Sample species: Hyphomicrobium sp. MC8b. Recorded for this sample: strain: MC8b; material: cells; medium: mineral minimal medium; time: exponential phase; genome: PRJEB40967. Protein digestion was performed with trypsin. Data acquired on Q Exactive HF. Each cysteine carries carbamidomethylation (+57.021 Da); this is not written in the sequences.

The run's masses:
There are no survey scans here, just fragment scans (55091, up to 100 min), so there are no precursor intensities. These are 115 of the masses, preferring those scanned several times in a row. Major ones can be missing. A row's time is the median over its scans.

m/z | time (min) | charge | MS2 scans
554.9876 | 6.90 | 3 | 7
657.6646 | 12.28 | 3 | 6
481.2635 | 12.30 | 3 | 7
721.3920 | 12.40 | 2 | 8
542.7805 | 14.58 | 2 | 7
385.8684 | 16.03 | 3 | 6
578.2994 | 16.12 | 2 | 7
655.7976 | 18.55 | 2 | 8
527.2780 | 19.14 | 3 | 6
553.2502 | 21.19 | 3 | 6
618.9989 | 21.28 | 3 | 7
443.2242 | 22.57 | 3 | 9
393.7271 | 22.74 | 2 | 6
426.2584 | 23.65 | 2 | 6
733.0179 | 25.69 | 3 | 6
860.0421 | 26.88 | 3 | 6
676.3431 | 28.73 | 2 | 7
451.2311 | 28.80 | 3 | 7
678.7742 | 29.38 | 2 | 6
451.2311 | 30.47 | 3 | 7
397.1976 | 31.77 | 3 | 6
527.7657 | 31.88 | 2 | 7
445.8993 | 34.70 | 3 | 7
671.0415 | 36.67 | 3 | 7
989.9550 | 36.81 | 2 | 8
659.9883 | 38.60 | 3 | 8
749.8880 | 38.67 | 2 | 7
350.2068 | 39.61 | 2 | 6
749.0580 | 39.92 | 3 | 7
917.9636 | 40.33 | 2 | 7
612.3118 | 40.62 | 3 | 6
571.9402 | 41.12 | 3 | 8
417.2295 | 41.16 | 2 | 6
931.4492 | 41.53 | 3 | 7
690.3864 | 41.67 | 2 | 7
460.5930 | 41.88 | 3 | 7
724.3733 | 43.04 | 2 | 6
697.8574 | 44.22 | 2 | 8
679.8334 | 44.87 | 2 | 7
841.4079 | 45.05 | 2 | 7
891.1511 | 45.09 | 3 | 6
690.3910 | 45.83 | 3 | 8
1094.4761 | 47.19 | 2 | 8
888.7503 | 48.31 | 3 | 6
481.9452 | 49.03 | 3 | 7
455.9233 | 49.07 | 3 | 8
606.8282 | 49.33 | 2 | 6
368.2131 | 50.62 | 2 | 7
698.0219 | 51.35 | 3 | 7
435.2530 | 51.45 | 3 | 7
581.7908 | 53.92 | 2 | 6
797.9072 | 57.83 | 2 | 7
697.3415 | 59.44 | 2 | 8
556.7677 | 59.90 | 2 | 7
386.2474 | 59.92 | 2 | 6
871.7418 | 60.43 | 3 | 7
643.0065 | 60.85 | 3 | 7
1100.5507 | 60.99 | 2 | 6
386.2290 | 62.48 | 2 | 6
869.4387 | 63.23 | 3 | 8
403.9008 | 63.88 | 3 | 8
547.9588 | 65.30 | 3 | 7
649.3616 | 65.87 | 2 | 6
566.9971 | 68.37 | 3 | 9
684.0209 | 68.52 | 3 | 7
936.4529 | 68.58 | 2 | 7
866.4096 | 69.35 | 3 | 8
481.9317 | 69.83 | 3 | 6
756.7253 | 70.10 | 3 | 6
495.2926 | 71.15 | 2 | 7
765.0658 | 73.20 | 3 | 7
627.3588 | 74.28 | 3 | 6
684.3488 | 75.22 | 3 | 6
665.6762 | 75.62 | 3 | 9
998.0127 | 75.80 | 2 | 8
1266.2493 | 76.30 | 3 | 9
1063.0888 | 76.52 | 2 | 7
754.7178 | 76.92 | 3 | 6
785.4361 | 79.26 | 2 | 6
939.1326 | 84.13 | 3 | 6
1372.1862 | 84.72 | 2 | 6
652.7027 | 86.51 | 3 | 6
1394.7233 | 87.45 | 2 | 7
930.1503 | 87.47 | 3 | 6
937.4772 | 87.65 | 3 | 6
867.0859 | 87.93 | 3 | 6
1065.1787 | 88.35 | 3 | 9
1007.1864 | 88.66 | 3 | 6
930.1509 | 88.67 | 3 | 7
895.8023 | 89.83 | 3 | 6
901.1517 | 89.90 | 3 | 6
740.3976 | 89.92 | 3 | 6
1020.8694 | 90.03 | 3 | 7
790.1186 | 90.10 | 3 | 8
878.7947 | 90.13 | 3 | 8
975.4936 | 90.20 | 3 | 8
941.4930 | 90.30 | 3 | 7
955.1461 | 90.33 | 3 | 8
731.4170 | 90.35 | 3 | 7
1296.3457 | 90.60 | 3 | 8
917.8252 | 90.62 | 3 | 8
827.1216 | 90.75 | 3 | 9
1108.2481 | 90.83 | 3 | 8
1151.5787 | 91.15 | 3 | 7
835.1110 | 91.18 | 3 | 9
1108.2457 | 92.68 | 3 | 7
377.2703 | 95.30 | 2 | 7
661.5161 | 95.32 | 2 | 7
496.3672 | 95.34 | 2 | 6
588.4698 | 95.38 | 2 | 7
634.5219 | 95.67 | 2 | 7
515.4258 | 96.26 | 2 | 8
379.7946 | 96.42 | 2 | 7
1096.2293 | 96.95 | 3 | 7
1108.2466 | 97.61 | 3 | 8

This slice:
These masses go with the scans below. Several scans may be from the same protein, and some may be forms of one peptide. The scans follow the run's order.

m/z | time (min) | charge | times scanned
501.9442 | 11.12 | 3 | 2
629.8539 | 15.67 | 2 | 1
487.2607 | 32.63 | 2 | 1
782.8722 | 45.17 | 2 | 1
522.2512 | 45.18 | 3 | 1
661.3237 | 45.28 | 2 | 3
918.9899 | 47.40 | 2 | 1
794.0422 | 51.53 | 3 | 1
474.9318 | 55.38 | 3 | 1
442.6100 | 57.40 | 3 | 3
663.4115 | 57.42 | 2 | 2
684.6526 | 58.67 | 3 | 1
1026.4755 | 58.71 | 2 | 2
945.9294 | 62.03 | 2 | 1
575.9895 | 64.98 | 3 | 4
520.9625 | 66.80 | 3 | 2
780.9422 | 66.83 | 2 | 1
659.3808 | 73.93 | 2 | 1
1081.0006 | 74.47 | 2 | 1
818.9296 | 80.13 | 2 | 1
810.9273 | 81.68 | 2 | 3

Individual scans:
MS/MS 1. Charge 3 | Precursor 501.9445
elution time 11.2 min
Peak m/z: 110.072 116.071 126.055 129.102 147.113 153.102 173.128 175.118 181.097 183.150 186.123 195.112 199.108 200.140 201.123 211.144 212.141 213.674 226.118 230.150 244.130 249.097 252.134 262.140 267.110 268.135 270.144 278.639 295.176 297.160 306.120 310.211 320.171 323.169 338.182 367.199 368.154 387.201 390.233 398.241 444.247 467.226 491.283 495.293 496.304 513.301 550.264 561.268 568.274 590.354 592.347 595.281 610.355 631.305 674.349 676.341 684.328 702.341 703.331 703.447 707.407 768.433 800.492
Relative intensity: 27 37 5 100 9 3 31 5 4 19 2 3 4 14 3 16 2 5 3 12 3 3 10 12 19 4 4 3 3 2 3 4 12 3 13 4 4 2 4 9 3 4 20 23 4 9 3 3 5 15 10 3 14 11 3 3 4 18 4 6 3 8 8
Proposed sequence: KGETGTGAPLVTKDK isolated at M+2
P(correct): 90%
Not ruled out: n/a
Source protein: PQQ-dependent dehydrogenase, methanol/ethanol family (SAMN04488557_3747, A0A1I7NV91, Hyphomicrobium facile)
Peak identities: y1 = 147.113, y2 = 262.140, y3 = 390.233, y4 = 491.283, y5 = 590.354, y7 = 800.492, b2 = 186.123, b7 = 631.305, b8 = 702.341, y1-H2O = 129.102, y2-H2O = 244.130, b3-H2O = 297.160, b6-H2O++ = 278.639, b8-H2O = 684.328, a8 = 674.349

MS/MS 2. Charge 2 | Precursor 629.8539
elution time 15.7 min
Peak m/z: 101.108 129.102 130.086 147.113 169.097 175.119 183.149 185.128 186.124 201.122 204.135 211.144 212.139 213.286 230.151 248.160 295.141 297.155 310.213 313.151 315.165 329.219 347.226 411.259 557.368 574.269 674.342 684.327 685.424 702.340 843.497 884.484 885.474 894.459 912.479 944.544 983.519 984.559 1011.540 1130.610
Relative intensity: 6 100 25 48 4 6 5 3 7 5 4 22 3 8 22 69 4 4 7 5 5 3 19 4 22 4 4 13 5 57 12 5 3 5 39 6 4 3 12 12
Proposed sequence: KGETGTGAPLVTK
P(correct): 99%
Not ruled out: n/a
Source protein: PQQ-dependent dehydrogenase, methanol/ethanol family (SAMN04488557_3747, A0A1I7NV91, Hyphomicrobium facile)
Peak identities: y1 = 147.113, y2 = 248.160, y3 = 347.226, y5 = 557.368, y7 = 685.424, y9 = 843.497, y10 = 944.544, y12 = 1130.610, b2 = 186.124, b3 = 315.165, b8 = 702.340, b10 = 912.479, b11 = 1011.540, y1-H2O = 129.102, y1-NH3 = 130.086, y2-H2O = 230.151, y3-H2O = 329.219, b2-NH3 = 169.097, b3-H2O = 297.155, b8-H2O = 684.327, b10-H2O = 894.459, a1 = 101.108, a8 = 674.342, a10 = 884.484, int(PL-CO) = 183.149, int(VT) = 201.122, int(PL) = 211.144, int(PLV) = 310.213, int(PLVT) = 411.259

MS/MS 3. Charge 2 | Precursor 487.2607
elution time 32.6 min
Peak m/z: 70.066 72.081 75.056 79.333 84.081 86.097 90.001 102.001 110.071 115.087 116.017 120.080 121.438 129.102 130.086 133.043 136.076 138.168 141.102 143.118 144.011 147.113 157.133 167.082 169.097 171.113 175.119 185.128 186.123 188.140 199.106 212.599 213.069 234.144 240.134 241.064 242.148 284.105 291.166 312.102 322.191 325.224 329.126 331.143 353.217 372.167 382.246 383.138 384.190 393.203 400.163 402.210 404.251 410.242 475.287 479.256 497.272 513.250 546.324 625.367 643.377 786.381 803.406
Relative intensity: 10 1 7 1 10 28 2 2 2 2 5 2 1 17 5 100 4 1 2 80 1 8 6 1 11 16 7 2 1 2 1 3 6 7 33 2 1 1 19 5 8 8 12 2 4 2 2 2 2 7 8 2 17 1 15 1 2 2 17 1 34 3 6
Proposed sequence: GICPAALGSK
P(correct): 99%
Not ruled out: n/a
Source protein: PQQ-dependent dehydrogenase, methanol/ethanol family (SAMN04488557_3747, A0A1I7NV91, Hyphomicrobium facile)
Peak identities: y1 = 147.113, y2 = 234.144, y3 = 291.166, y4 = 404.251, y5 = 475.287, y6 = 546.324, y7 = 643.377, y7++ = 322.191, y8 = 803.406, y8++ = 402.210, b2 = 171.113, b3 = 331.143, y1-H2O = 129.102, y1-NH3 = 130.086, y7-H2O = 625.367, y8-NH3 = 786.381, y8-H2O++ = 393.203, a2 = 143.118, int(PA-CO) = 141.102, int(AL-CO) = 157.133, int(PA) = 169.097, int(AL) = 185.128, int(PAA) = 240.134, int(ALG) = 242.148, int(CPA) = 329.126, int(PAAL) = 353.217, int(CPAA) = 400.163, int(PAALG) = 410.242, int(PAALGS) = 497.272, Imm-P = 70.066, Imm-K-NH3 = 84.081, Imm-L/I = 86.097, Imm-C(cam) = 133.043

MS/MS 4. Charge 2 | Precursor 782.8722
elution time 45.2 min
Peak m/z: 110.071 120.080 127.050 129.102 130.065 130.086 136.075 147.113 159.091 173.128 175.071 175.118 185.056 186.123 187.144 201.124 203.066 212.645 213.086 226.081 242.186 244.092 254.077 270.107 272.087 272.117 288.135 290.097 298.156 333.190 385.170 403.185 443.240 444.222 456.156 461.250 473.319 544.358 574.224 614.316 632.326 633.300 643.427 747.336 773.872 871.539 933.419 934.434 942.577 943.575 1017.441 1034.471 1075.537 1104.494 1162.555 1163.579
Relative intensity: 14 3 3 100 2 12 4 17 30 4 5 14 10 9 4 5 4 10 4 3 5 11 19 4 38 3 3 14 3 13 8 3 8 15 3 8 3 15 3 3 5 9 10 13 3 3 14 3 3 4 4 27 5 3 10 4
Proposed sequence: DSSLKTWNGDQWK
P(correct): 99%
Not ruled out: n/a
Source protein: PQQ-dependent dehydrogenase, methanol/ethanol family (SAMN04488557_3747, A0A1I7NV91, Hyphomicrobium facile)
Peak identities: y1 = 147.113, y2 = 333.190, y3 = 461.250, y5 = 633.300, y6 = 747.336, y7 = 933.419, y8 = 1034.471, y9 = 1162.555, b2 = 203.066, b3 = 290.097, b4 = 403.185, b6 = 632.326, b10 = 1104.494, y1-H2O = 129.102, y1-NH3 = 130.086, y3-H2O = 443.240, y3-NH3 = 444.222, y8-NH3 = 1017.441, b2-H2O = 185.056, b3-H2O = 272.087, b4-H2O = 385.170, b6-H2O = 614.316, a2 = 175.071, prec-H2O++ = 773.872, int(SL-CO) = 173.128, int(SL) = 201.124, int(LK) = 242.186, int(DQ) = 244.092, int(TW) = 288.135, Imm-W = 159.091

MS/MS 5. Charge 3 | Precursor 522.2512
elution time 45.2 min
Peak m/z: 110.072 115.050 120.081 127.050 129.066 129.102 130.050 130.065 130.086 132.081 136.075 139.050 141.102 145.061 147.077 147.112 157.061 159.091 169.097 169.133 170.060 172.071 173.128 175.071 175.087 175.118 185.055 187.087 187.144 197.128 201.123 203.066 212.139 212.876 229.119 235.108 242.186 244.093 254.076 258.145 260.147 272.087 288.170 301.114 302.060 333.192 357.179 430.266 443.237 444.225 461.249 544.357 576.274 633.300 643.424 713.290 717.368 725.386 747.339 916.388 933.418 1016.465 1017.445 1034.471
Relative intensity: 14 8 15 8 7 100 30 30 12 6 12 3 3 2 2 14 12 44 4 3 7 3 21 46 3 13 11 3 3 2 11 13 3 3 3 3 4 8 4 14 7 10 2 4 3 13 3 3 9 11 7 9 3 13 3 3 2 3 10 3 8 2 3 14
The same neutral mass as scan 4, at another charge and at about the same time. Recurring here: that scan's b2, y1, y2, y3, y5, y6, y7 and y8.
Proposed sequence: DSSLKTWNGDQWK
P(correct): 99%
Not ruled out: n/a
Source protein: PQQ-dependent dehydrogenase, methanol/ethanol family (SAMN04488557_3747, A0A1I7NV91, Hyphomicrobium facile)
Peak identities: y1 = 147.112, y2 = 333.192, y3 = 461.249, y4 = 576.274, y5 = 633.300, y6 = 747.339, y7 = 933.418, y8 = 1034.471, b2 = 203.066, y1-H2O = 129.102, y1-NH3 = 130.086, y3-H2O = 443.237, y3-NH3 = 444.225, y7-NH3 = 916.388, y8-H2O = 1016.465, y8-NH3 = 1017.445, b2-H2O = 185.055, b3-H2O = 272.087, a2 = 175.071, int(GDQ) = 301.114, int(SLKT) = 430.266, Imm-W = 159.091

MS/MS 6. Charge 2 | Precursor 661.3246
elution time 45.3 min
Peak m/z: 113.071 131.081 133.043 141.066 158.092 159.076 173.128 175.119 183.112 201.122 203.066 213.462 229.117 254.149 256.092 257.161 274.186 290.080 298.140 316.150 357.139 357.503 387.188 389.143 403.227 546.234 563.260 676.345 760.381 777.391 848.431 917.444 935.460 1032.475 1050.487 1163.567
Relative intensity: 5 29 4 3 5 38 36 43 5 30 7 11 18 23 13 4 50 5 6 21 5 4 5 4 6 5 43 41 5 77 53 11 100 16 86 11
Proposed sequence: ASLDSATLCEVR
P(correct): 99%
Not ruled out: n/a
Source protein: Uncharacterized protein (SAMN04488557_2531, A0A1I7NKQ6, Hyphomicrobium facile)
Peak identities: y1 = 175.119, y2 = 274.186, y3 = 403.227, y4 = 563.260, y5 = 676.345, y6 = 777.391, y7 = 848.431, y8 = 935.460, y9 = 1050.487, y10 = 1163.567, b2 = 159.076, b4 = 387.188, y1-NH3 = 158.092, y2-NH3 = 257.161, y4-NH3 = 546.234, y8-H2O = 917.444, y9-H2O = 1032.475, b2-H2O = 141.066, b3-H2O = 254.149, a2 = 131.081, int(SL-CO) = 173.128, int(SL-H2O) = 183.112, int(SL) = 201.122, int(DS) = 203.066, int(LD) = 229.117, int(CE) = 290.080, int(SLD-H2O) = 298.140, int(SLD) = 316.150, Imm-C(cam) = 133.043

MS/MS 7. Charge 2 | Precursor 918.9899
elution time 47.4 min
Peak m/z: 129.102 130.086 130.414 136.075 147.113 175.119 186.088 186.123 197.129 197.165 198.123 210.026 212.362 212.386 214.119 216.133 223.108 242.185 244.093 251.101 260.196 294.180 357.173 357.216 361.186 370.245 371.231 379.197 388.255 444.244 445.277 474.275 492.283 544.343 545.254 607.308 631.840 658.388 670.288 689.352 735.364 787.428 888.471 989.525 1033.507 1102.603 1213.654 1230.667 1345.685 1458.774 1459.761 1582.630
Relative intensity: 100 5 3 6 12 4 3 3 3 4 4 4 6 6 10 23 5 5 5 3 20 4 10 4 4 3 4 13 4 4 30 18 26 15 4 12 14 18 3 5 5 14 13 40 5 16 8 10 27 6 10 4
Proposed sequence: YSKLDQINTDNVGQLK isolated at M+1
P(correct): 70%
Not ruled out: YSKLDQINTKN(+0.98)VGSLR, probability 10%; YSKLDQIN(+0.98)TKNVGSLR, probability 5%; other, probability 15%
Peak identities (first sequence): y1 = 147.113, y2 = 260.196, y3 = 388.255, y4 = 445.277, y5 = 544.343, y6 = 658.388, b2 = 251.101, b3 = 379.197, b4 = 492.283, b5 = 607.308, b6 = 735.364, y1-H2O = 129.102, y1-NH3 = 130.086, y2-H2O = 242.185, y3-H2O = 370.245, y3-NH3 = 371.231, b3-H2O = 361.186, b4-H2O = 474.275, a2 = 223.108, int(SKLD) = 444.244, Imm-Y = 136.075

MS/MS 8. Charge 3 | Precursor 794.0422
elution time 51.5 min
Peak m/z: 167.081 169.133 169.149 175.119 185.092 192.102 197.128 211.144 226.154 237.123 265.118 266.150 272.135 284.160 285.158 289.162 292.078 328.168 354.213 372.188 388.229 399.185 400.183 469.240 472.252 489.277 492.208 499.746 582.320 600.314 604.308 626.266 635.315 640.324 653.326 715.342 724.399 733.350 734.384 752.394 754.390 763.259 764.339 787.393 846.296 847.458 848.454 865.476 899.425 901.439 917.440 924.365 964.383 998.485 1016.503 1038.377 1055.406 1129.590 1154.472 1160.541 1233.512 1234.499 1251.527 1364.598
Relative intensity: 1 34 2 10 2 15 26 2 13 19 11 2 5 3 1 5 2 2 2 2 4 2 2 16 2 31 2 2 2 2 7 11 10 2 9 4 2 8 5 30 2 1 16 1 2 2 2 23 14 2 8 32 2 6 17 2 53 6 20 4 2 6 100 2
Proposed sequence: YTPKQDPSVIPVMCCDTVNR
P(correct): 99%
Not ruled out: n/a
Source protein: PQQ-dependent dehydrogenase, methanol/ethanol family (SAMN04488557_3747, A0A1I7NV91, Hyphomicrobium facile)
Peak identities: y1 = 175.119, y2 = 289.162, y3 = 388.229, y4 = 489.277, y5 = 604.308, y6 = 764.339, y7 = 924.365, y8 = 1055.406, y9 = 1154.472, y10 = 1251.527, y10++ = 626.266, y11 = 1364.598, b2 = 265.118, b6 = 733.350, b8 = 917.440, b9 = 1016.503, b10 = 1129.590, y2-NH3 = 272.135, y8-NH3 = 1038.377, y10-H2O = 1233.512, y10-NH3 = 1234.499, b4-H2O = 472.252, b5-H2O = 600.314, b6-H2O = 715.342, b8-H2O = 899.425, b9-H2O = 998.485, b9-H2O++ = 499.746, a2 = 237.123, int(PS-H2O) = 167.081, int(PV-CO) = 169.133, int(PS) = 185.092, int(PV) = 197.128, int(IP) = 211.144, int(PK) = 226.154, int(PSV-H2O) = 266.150, int(PSV) = 284.160, int(MC) = 292.078, int(PVM) = 328.168, int(PKQ) = 354.213, int(KQD) = 372.188, int(DPSV) = 399.185, int(PKQD) = 469.240, int(PKQDPS) = 653.326, int(PVMCCD) = 763.259

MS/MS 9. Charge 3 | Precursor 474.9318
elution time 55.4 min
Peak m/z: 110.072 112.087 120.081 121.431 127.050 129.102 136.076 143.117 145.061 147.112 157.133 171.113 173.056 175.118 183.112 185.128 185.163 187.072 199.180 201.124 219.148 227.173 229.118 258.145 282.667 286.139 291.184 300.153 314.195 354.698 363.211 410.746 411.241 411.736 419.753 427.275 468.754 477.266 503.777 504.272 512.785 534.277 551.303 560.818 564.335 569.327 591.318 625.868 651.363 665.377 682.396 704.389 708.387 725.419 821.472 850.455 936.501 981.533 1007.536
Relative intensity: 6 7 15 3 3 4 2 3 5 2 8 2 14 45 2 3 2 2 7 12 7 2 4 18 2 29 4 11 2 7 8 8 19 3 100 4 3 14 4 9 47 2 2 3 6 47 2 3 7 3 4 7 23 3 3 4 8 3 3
Proposed sequence: DGIIADLGSHLRR
P(correct): 99%
Not ruled out: n/a
Peak identities: y1 = 175.118, y4++ = 291.184, y6 = 725.419, y6++ = 363.211, y7++ = 419.753, y8++ = 477.266, y9++ = 512.785, y10++ = 569.327, y11++ = 625.868, b2 = 173.056, b3 = 286.139, y2-NH3 = 314.195, y3-NH3 = 427.275, y4-NH3 = 564.335, y5-NH3 = 651.363, y6-NH3 = 708.387, y6-NH3++ = 354.698, y7-NH3 = 821.472, y7-H2O++ = 410.746, y7-NH3++ = 411.241, y8-NH3 = 936.501, y8-NH3++ = 468.754, y9-NH3 = 1007.536, y9-H2O++ = 503.777, y9-NH3++ = 504.272, y10-NH3++ = 560.818, a2 = 145.061, a3 = 258.145, int(GI-CO) = 143.117, int(IA-CO) = 157.133, int(GI) = 171.113, int(IA) = 185.128, int(AD) = 187.072, int(II-CO) = 199.180, int(DL-CO) = 201.124, int(II) = 227.173, int(DL) = 229.118, int(IAD) = 300.153, Imm-H = 110.072, Imm-R-NH3 = 112.087

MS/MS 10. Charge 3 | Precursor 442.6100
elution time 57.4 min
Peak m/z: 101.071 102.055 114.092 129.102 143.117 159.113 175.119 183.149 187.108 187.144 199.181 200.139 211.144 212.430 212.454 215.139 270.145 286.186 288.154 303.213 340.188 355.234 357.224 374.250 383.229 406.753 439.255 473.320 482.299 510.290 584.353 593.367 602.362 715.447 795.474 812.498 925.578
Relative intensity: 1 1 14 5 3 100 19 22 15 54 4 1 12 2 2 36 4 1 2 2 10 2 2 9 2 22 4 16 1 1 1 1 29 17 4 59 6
Proposed sequence: SVTLIPLEVAKR
P(correct): 99%
Not ruled out: n/a
Source protein: Uncharacterized protein (SAMN04488557_2531, A0A1I7NKQ6, Hyphomicrobium facile)
Peak identities: y1 = 175.119, y2 = 303.213, y3 = 374.250, y4 = 473.320, y5 = 602.362, y6 = 715.447, y7 = 812.498, y7++ = 406.753, y8 = 925.578, b2 = 187.108, b3 = 288.154, y2-NH3 = 286.186, y3-NH3 = 357.224, y5-H2O = 584.353, y7-NH3 = 795.474, b3-H2O = 270.145, b4-H2O = 383.229, b6-H2O = 593.367, a2 = 159.113, int(IP-CO) = 183.149, int(TL-CO) = 187.144, int(AK) = 200.139, int(IP) = 211.144, int(TL) = 215.139, int(PLE) = 340.188, int(PLEV) = 439.255, int(PLEVA) = 510.290, Imm-E = 102.055

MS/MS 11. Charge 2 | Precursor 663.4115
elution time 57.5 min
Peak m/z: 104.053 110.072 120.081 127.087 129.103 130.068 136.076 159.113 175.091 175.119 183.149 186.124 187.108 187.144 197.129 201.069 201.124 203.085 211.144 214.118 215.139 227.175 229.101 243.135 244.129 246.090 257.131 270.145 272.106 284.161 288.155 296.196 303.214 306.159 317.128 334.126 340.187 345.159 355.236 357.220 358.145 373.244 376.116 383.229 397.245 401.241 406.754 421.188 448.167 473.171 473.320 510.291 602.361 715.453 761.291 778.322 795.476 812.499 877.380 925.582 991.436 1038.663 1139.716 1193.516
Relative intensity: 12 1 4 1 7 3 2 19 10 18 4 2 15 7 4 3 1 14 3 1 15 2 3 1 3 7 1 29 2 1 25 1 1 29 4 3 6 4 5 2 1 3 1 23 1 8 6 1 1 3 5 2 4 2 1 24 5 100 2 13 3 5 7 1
The same neutral mass as scan 10, in a different charge state and at about the same time. Recurring here: scan 10's y1, y2, y4, y5, y6, y7, y7++ and y8.
Proposed sequence: SVTLIPLEVAKR
P(correct): 99%
Not ruled out: n/a
Source protein: Uncharacterized protein (SAMN04488557_2531, A0A1I7NKQ6, Hyphomicrobium facile)
Peak identities: y1 = 175.119, y2 = 303.214, y4 = 473.320, y5 = 602.361, y6 = 715.453, y7 = 812.499, y7++ = 406.754, y8 = 925.582, y9 = 1038.663, y10 = 1139.716, b2 = 187.108, b3 = 288.155, b4 = 401.241, y7-NH3 = 795.476, b3-H2O = 270.145, b4-H2O = 383.229, a2 = 159.113, a4 = 373.244, int(IP-CO) = 183.149, int(TL-CO) = 187.144, int(TL-H2O) = 197.129, int(VT) = 201.124, int(IP) = 211.144, int(TL) = 215.139, int(LI) = 227.175, int(LE) = 243.135, int(PLE) = 340.187, int(PLEVA) = 510.291
Further peaks fit a co-eluting peptide: MAMNVPMEDMR, charge 2, m/z 662.78; its peaks: b2 = 203.085, y2 = 306.159, b3 = 334.126, y3 = 421.188, b4 = 448.167, y6 = 778.322, y8 = 991.436, y10 = 1193.516

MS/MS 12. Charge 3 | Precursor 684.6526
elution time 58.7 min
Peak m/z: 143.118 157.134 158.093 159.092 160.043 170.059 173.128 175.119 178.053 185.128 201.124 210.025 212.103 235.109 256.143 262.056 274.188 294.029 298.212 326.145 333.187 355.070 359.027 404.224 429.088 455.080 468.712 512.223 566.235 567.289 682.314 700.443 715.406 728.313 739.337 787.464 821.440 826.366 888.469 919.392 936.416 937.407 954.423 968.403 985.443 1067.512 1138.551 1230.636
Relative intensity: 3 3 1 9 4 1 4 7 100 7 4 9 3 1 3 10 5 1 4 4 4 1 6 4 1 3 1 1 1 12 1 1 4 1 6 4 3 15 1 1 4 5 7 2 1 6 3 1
Proposed sequence: LSADPNNWAQQSGDYAGTR isolated at M+1
P(correct): 85%
Not ruled out: other, probability 15%
Source protein: PQQ-dependent dehydrogenase, methanol/ethanol family (SAMN04488557_3747, A0A1I7NV91, Hyphomicrobium facile)
Peak identities: y1 = 175.119, y3 = 333.187, y4 = 404.224, y5 = 567.289, y6 = 682.314, y7 = 739.337, y8 = 826.366, y9 = 954.423, b2 = 201.124, y1-NH3 = 158.093, y9-H2O = 936.416, y9-NH3 = 937.407, y9-H2O++ = 468.712, a2 = 173.128, int(PNN) = 326.145, int(PNNW) = 512.223, Imm-W = 159.092

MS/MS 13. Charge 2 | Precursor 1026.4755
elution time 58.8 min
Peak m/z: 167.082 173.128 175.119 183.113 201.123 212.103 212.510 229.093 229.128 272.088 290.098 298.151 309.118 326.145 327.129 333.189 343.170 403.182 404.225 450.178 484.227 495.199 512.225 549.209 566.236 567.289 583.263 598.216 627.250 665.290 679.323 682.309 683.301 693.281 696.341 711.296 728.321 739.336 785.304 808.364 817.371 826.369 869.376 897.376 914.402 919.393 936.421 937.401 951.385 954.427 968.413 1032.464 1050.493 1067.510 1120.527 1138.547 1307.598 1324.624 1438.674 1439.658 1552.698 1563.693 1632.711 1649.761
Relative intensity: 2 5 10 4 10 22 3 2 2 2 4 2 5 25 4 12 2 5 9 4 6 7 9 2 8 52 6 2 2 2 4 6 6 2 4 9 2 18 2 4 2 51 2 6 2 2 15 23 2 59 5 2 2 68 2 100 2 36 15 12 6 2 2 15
Proposed sequence: LSADPNNWAQQSGDYAGTR isolated at M+1
P(correct): 80%
Not ruled out: LSADPNN(+0.98)WAQQSGDYAGTR, probability 5%; other, probability 15%
Source protein: PQQ-dependent dehydrogenase, methanol/ethanol family (SAMN04488557_3747, A0A1I7NV91, Hyphomicrobium facile)
Peak identities (first sequence): y1 = 175.119, y3 = 333.189, y4 = 404.225, y5 = 567.289, y6 = 682.309, y7 = 739.336, y8 = 826.369, y9 = 954.427, b2 = 201.123, y6-NH3 = 665.290, y8-H2O = 808.364, y9-H2O = 936.421, y9-NH3 = 937.401, b2-H2O = 183.113, a2 = 173.128, int(PNN) = 326.145, int(DPN) = 327.129, int(PNNW) = 512.225, int(PNNWA) = 583.263

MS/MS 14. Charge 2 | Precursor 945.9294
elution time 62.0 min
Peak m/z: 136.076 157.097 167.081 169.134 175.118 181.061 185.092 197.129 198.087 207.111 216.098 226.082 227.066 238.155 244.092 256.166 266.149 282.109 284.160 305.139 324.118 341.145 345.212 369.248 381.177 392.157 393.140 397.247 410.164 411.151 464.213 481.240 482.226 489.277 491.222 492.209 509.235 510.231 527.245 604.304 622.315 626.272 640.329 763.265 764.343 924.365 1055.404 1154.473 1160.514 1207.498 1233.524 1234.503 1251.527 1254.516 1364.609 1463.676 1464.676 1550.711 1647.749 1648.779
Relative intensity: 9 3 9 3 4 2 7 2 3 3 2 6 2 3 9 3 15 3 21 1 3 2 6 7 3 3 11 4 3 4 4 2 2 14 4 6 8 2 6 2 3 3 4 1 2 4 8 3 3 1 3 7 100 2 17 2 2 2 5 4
Relative to scan 8, the neutral mass is about 489.26 Da lighter. Shared peaks include that scan's y4, y5, y7, y8, y9, y10, y10++ and y11. Shifted by that mass: that scan's b6 to 244.092 (b2 here), b9 to 527.245 (b5 here), b10 to 640.329 (b6 here).
Proposed sequence: QDPSVIPVMCCDTVNR
P(correct): 99%
Not ruled out: n/a
Source protein: PQQ-dependent dehydrogenase, methanol/ethanol family (SAMN04488557_3747, A0A1I7NV91, Hyphomicrobium facile)
Peak identities: y1 = 175.118, y4 = 489.277, y5 = 604.304, y7 = 924.365, y8 = 1055.404, y9 = 1154.473, y10 = 1251.527, y10++ = 626.272, y11 = 1364.609, y12 = 1463.676, y13 = 1550.711, y14 = 1647.749, b2 = 244.092, b3 = 341.145, b5 = 527.245, b6 = 640.329, y10-H2O = 1233.524, y10-NH3 = 1234.503, b2-H2O = 226.082, b2-NH3 = 227.066, b3-NH3 = 324.118, b4-H2O = 410.164, b4-NH3 = 411.151, b5-H2O = 509.235, b6-H2O = 622.315, a2 = 216.098, int(PS-CO) = 157.097, int(PS-H2O) = 167.081, int(PV-CO) = 169.134, int(PS) = 185.092, int(PV) = 197.129, int(PSV-H2O) = 266.149, int(PSV) = 284.160, int(PSVI) = 397.247, y12 13C = 1464.676

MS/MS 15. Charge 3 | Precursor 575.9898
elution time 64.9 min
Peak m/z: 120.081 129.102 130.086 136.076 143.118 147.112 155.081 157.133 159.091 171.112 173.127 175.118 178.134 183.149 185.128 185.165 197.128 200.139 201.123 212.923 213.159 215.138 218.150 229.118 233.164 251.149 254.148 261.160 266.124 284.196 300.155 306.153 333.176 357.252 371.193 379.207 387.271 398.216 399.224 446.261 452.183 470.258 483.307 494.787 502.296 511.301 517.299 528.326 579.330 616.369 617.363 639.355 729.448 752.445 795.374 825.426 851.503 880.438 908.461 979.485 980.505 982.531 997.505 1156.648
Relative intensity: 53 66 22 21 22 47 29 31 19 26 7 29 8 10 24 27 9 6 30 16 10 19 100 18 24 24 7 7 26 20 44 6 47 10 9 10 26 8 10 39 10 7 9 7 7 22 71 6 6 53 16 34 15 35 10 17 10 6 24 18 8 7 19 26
Proposed sequence: IFLHQADTALVALDAK
P(correct): 99%
Not ruled out: n/a
Source protein: PQQ-dependent dehydrogenase, methanol/ethanol family (SAMN04488557_3747, A0A1I7NV91, Hyphomicrobium facile)
Peak identities: y1 = 147.112, y2 = 218.150, y3 = 333.176, y4 = 446.261, y5 = 517.299, y6 = 616.369, y7 = 729.448, b2 = 261.160, b4 = 511.301, b5 = 639.355, b7 = 825.426, b9 = 997.505, y1-H2O = 129.102, y1-NH3 = 130.086, y2-H2O = 200.139, y2-NH3 = 201.123, b8-H2O = 908.461, a2 = 233.164, a4 = 483.307, int(VA-CO) = 143.118, int(AL-CO) = 157.133, int(VA) = 171.112, int(AL) = 185.128, int(LV-CO) = 185.165, int(LV) = 213.159, int(LD) = 229.118, int(LH) = 251.149, int(HQ) = 266.124, int(ALV) = 284.196, int(ALD) = 300.155, int(ALDA) = 371.193, int(LHQ) = 379.207, int(FLH) = 398.216, int(VALD) = 399.224, Imm-F = 120.081

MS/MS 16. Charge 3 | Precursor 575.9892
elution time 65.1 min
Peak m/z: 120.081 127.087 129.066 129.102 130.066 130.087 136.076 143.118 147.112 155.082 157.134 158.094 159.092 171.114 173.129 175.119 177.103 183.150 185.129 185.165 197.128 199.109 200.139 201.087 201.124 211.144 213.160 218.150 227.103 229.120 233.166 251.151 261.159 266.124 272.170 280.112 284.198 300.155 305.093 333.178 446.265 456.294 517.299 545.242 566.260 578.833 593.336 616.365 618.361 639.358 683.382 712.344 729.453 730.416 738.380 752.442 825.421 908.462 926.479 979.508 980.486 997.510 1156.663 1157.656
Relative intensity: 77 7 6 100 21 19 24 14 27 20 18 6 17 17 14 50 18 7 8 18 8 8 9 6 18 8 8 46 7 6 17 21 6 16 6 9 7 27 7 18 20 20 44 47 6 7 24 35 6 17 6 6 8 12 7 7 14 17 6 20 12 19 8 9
The same precursor as scan 15 and at about the same time. Shared peaks include that scan's b9, y1, y2, y3, y4, y5, y6 and y7.
Proposed sequence: IFLHQADTALVALDAK
P(correct): 99%
Not ruled out: n/a
Source protein: PQQ-dependent dehydrogenase, methanol/ethanol family (SAMN04488557_3747, A0A1I7NV91, Hyphomicrobium facile)
Peak identities: y1 = 147.112, y2 = 218.150, y3 = 333.178, y4 = 446.265, y5 = 517.299, y6 = 616.365, y7 = 729.453, b2 = 261.159, b5 = 639.358, b7 = 825.421, b8 = 926.479, b9 = 997.510, y1-H2O = 129.102, y1-NH3 = 130.087, y2-H2O = 200.139, y2-NH3 = 201.124, b8-H2O = 908.462, b9-H2O = 979.508, b9-NH3 = 980.486, a2 = 233.166, int(ALV) = 284.198, int(ALD) = 300.155, Imm-F = 120.081

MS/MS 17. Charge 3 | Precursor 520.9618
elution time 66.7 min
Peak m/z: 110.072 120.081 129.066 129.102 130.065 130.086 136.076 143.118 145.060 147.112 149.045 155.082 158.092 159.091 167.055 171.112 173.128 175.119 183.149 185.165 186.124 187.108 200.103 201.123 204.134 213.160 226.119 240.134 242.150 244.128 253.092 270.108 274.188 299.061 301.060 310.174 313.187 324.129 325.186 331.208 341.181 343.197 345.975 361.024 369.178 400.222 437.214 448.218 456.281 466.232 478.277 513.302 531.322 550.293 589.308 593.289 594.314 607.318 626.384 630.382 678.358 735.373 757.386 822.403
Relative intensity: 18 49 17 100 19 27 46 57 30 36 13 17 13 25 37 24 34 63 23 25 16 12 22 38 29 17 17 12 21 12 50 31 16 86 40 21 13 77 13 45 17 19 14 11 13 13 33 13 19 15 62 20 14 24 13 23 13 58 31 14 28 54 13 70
Proposed sequence: DKVIIGISGAEFGVR
P(correct): 99%
Not ruled out: n/a
Source protein: PQQ-dependent dehydrogenase, methanol/ethanol family (SAMN04488557_3747, A0A1I7NV91, Hyphomicrobium facile)
Peak identities: y1 = 175.119, y2 = 274.188, y3 = 331.208, y4 = 478.277, y5 = 607.318, y6 = 678.358, y7 = 735.373, y8 = 822.403, b2 = 244.128, b3 = 343.197, b4 = 456.281, b6 = 626.384, y1-NH3 = 158.092, y5-H2O = 589.308, b2-H2O = 226.119, b3-H2O = 325.186, Imm-F = 120.081

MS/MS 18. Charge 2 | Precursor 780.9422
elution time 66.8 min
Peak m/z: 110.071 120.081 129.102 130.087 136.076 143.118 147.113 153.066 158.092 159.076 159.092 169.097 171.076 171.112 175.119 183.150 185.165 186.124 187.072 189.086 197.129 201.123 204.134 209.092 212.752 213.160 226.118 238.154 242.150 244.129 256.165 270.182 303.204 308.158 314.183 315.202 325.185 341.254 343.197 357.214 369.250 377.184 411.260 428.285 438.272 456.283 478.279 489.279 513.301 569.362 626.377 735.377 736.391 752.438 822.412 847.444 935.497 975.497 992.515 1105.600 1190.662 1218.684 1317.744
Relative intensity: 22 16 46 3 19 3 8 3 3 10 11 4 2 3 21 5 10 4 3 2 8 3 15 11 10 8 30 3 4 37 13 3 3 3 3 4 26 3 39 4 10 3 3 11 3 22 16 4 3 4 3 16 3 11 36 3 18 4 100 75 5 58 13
Same neutral mass as scan 17, in a different charge state and at about the same time. The peaks in common include that scan's b2, b3, b4, b6, y1, y4, y7 and y8.
Proposed sequence: DKVIIGISGAEFGVR
P(correct): 99%
Not ruled out: n/a
Source protein: PQQ-dependent dehydrogenase, methanol/ethanol family (SAMN04488557_3747, A0A1I7NV91, Hyphomicrobium facile)
Peak identities: y1 = 175.119, y4 = 478.279, y7 = 735.377, y8 = 822.412, y9 = 935.497, y10 = 992.515, y11 = 1105.600, y12 = 1218.684, y13 = 1317.744, b2 = 244.129, b3 = 343.197, b4 = 456.283, b5 = 569.362, b6 = 626.377, y1-NH3 = 158.092, y3-NH3 = 314.183, y10-NH3 = 975.497, b2-H2O = 226.118, b3-H2O = 325.185, b4-H2O = 438.272, a3 = 315.202, a4 = 428.285, int(IG-CO) = 143.118, int(IG) = 171.112, int(VI-CO) = 185.165, int(IS) = 201.123, int(VI) = 213.160, int(KVI) = 341.254, Imm-F = 120.081

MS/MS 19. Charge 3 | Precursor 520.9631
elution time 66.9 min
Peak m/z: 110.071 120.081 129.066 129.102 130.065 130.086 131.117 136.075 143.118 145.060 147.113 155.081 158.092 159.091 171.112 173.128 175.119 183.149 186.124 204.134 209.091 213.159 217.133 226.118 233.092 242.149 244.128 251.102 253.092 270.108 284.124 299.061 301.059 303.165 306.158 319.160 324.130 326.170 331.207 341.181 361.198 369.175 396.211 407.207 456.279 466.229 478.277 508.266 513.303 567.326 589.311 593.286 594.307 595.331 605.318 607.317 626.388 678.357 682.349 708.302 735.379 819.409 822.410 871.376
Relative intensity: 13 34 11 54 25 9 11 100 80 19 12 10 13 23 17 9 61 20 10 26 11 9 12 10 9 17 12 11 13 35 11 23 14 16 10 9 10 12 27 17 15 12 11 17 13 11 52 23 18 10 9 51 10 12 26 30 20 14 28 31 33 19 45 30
The same neutral mass as scan 18, at another charge and at about the same time. Shared peaks include that scan's b2, b4, b6, y1, y4, y7 and y8.
Proposed sequence: DKVIIGISGAEFGVR
P(correct): 98%
Not ruled out: n/a
Source protein: PQQ-dependent dehydrogenase, methanol/ethanol family (SAMN04488557_3747, A0A1I7NV91, Hyphomicrobium facile)
Peak identities: y1 = 175.119, y3 = 331.207, y4 = 478.277, y5 = 607.317, y6 = 678.357, y7 = 735.379, y8 = 822.410, b2 = 244.128, b4 = 456.279, b6 = 626.388, y1-NH3 = 158.092, y5-H2O = 589.311, b2-H2O = 226.118, b3-NH3 = 326.170, Imm-F = 120.081

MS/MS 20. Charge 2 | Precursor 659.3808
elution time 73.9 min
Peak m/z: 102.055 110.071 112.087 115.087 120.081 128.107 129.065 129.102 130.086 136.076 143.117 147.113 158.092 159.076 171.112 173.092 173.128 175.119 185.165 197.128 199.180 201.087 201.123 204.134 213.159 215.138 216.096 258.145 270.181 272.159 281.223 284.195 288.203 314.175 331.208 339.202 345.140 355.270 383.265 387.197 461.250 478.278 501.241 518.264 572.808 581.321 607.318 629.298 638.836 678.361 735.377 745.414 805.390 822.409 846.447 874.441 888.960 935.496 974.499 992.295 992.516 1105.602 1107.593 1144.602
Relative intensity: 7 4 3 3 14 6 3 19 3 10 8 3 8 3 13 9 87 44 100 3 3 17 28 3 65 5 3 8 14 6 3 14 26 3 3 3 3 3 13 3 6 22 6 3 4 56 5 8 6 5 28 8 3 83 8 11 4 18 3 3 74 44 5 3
Relative to scan 17, the neutral mass is about 243.12 Da lighter. The peaks in common include that scan's y1, y3, y4, y5, y6, y7 and y8. Shifted by that mass: scan 17's b4 to 213.159 (b2 here), b6 to 383.265 (b4 here).
Proposed sequence: VIIGISGAEFGVR
P(correct): 99%
Not ruled out: n/a
Source protein: PQQ-dependent dehydrogenase, methanol/ethanol family (SAMN04488557_3747, A0A1I7NV91, Hyphomicrobium facile)
Peak identities: y1 = 175.119, y3 = 331.208, y4 = 478.278, y5 = 607.318, y6 = 678.361, y7 = 735.377, y8 = 822.409, y9 = 935.496, y10 = 992.516, y11 = 1105.602, b2 = 213.159, b4 = 383.265, y1-NH3 = 158.092, y4-NH3 = 461.250, y8-NH3 = 805.390, y10-H2O = 974.499, a2 = 185.165, a4 = 355.270, int(GA) = 129.065, int(IG-CO) = 143.117, int(IG) = 171.112, int(AE-CO) = 173.092, int(IS-CO) = 173.128, int(AE) = 201.087, int(IS) = 201.123, int(SGA) = 216.096, int(GIS) = 258.145, int(IIG) = 284.195, int(SGAE) = 345.140, Imm-E = 102.055, Imm-R-NH3 = 112.087, Imm-F = 120.081

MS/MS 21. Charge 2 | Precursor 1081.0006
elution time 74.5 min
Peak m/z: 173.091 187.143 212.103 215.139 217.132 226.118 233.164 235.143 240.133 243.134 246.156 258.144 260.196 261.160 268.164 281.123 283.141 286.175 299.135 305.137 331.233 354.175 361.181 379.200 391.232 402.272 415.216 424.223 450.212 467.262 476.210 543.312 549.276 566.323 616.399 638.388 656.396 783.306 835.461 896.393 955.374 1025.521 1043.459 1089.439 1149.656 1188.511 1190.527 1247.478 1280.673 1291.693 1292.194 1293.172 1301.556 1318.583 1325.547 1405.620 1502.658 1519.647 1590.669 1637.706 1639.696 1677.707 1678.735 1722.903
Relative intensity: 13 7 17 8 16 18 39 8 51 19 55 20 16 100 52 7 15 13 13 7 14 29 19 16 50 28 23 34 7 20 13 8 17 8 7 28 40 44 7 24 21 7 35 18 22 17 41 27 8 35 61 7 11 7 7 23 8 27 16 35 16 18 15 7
Proposed sequence: LFYVPTNHVCMDYEPFK isolated at M+1
P(correct): 70%
Not ruled out: other, probability 30%
Source protein: PQQ-dependent dehydrogenase, methanol/ethanol family (SAMN04488557_3747, A0A1I7NV91, Hyphomicrobium facile), if the peptide is right
Peak identities: y3 = 391.232, y8 = 1089.439, y9 = 1188.511, y13 = 1637.706, b2 = 261.160, b3 = 424.223, a2 = 233.164, int(PTNH) = 450.212, int(PTNHV) = 549.276

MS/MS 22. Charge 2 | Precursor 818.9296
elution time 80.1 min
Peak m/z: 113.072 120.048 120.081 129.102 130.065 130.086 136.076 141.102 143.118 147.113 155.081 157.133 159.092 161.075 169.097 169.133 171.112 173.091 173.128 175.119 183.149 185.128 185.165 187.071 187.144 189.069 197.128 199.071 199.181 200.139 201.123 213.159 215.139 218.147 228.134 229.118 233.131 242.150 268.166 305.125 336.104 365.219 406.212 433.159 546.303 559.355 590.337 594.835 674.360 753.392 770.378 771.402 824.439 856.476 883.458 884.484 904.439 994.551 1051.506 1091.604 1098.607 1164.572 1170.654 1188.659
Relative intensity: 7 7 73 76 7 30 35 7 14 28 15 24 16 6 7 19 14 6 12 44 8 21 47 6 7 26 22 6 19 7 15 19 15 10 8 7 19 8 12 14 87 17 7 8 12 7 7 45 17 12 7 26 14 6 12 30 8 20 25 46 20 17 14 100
Proposed sequence: GMM(+15.99)LPPGLSFTAISAK
P(correct): 90%
Not ruled out: GM(+15.99)MLPPGLSFTAISAK, probability 5%
Peak identities (first sequence): y1 = 147.113, y2 = 218.147, y8 = 824.439, y10 = 994.551, y11 = 1091.604, y11++ = 546.303, y12 = 1188.659, y12++ = 594.835, b2 = 189.069, b3 = 336.104, y1-H2O = 129.102, y1-NH3 = 130.086, y2-H2O = 200.139, y2-NH3 = 201.123, y12-H2O = 1170.654, a2 = 161.075, int(GL-CO) = 143.118, int(PG) = 155.081, int(AI-CO) = 157.133, int(GL) = 171.112, int(TA) = 173.091, int(AI) = 185.128, int(PGL) = 268.166, int(LPPG) = 365.219, Imm-F = 120.081

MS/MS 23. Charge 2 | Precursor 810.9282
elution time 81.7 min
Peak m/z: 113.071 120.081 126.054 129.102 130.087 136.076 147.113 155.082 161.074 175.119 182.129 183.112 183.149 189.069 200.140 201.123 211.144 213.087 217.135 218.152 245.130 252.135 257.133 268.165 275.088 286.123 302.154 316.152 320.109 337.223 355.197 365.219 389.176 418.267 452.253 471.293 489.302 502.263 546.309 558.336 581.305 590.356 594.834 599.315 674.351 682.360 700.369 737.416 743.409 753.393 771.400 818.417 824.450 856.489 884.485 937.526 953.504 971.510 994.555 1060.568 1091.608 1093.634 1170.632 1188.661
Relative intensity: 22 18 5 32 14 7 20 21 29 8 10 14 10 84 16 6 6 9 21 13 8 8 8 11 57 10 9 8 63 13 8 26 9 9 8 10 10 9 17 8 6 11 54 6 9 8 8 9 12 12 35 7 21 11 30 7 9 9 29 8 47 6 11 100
Relative to scan 22, the neutral mass is about 16.00 Da lighter. Recurring here: that scan's y1, y2, y8, y10, y11, y11++, y12 and y12++. Shifted by that mass: scan 22's b3 to 320.109.
Proposed sequence: GMMLPPGLSFTAISAK
P(correct): 99%
Not ruled out: n/a
Peak identities: y1 = 147.113, y2 = 218.152, y4 = 418.267, y5 = 489.302, y6 = 590.356, y7 = 737.416, y8 = 824.450, y9 = 937.526, y10 = 994.555, y11 = 1091.608, y11++ = 546.309, y12 = 1188.661, y12++ = 594.834, b2 = 189.069, b3 = 320.109, y1-H2O = 129.102, y1-NH3 = 130.087, y2-H2O = 200.140, y2-NH3 = 201.123, y5-H2O = 471.293, a2 = 161.074, int(PG) = 155.082, int(LP-CO) = 183.149, int(LP) = 211.144, int(ML-CO) = 217.135, int(ML) = 245.130, int(PPG) = 252.135, int(PGL) = 268.165, int(PGLS) = 355.197, int(LPPG) = 365.219, int(PPGLS) = 452.253, int(PGLSF) = 502.263, int(PPGLSF) = 599.315, Imm-F = 120.081

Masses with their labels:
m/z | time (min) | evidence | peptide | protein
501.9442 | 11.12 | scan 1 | KGETGTGAPLVTKDK isolated at M+2 | PQQ-dependent dehydrogenase, methanol/ethanol family (A0A1I7NV91)
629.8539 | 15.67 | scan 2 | KGETGTGAPLVTK | PQQ-dependent dehydrogenase, methanol/ethanol family (A0A1I7NV91)
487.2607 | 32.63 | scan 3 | GICPAALGSK | PQQ-dependent dehydrogenase, methanol/ethanol family (A0A1I7NV91)
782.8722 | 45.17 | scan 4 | DSSLKTWNGDQWK | PQQ-dependent dehydrogenase, methanol/ethanol family (A0A1I7NV91)
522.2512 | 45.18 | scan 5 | DSSLKTWNGDQWK | PQQ-dependent dehydrogenase, methanol/ethanol family (A0A1I7NV91)
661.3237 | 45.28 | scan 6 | ASLDSATLCEVR | Uncharacterized protein (A0A1I7NKQ6)
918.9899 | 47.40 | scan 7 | YSKLDQINTDNVGQLK isolated at M+1 (uncertain) | -
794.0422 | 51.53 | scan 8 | YTPKQDPSVIPVMCCDTVNR | PQQ-dependent dehydrogenase, methanol/ethanol family (A0A1I7NV91)
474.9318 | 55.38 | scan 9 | DGIIADLGSHLRR | -
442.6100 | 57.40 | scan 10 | SVTLIPLEVAKR | Uncharacterized protein (A0A1I7NKQ6)
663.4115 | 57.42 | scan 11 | SVTLIPLEVAKR | Uncharacterized protein (A0A1I7NKQ6)
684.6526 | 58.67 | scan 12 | LSADPNNWAQQSGDYAGTR isolated at M+1 | PQQ-dependent dehydrogenase, methanol/ethanol family (A0A1I7NV91)
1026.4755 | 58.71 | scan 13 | LSADPNNWAQQSGDYAGTR isolated at M+1 (uncertain) | PQQ-dependent dehydrogenase, methanol/ethanol family (A0A1I7NV91)
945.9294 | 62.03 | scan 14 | QDPSVIPVMCCDTVNR | PQQ-dependent dehydrogenase, methanol/ethanol family (A0A1I7NV91)
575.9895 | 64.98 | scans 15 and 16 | IFLHQADTALVALDAK | PQQ-dependent dehydrogenase, methanol/ethanol family (A0A1I7NV91)
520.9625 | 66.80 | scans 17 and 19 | DKVIIGISGAEFGVR | PQQ-dependent dehydrogenase, methanol/ethanol family (A0A1I7NV91)
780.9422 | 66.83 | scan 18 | DKVIIGISGAEFGVR | PQQ-dependent dehydrogenase, methanol/ethanol family (A0A1I7NV91)
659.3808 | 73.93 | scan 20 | VIIGISGAEFGVR | PQQ-dependent dehydrogenase, methanol/ethanol family (A0A1I7NV91)
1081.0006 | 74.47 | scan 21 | LFYVPTNHVCMDYEPFK isolated at M+1 (uncertain) | PQQ-dependent dehydrogenase, methanol/ethanol family (A0A1I7NV91), if the peptide is right
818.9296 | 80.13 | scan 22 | GMM(+15.99)LPPGLSFTAISAK (site uncertain) | -
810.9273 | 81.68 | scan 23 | GMMLPPGLSFTAISAK | -

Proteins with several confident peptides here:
- Scans 1, 2, 3, 4, 5, 8, 12, 13, 14, 15, 16, 17, 18, 19 and 20: 10 peptides of PQQ-dependent dehydrogenase, methanol/ethanol family (SAMN04488557_3747, A0A1I7NV91, Hyphomicrobium facile). These scans cover residues 29-47, 112-131, 140-155, 170-197, 240-252 and 415-424 of its 608 residues. Scan 21 may belong here too.
- Scans 6, 10 and 11: 2 peptides of Uncharacterized protein (SAMN04488557_2531, A0A1I7NKQ6, Hyphomicrobium facile). These scans cover residues 48-59 and 95-106 of its 154 residues.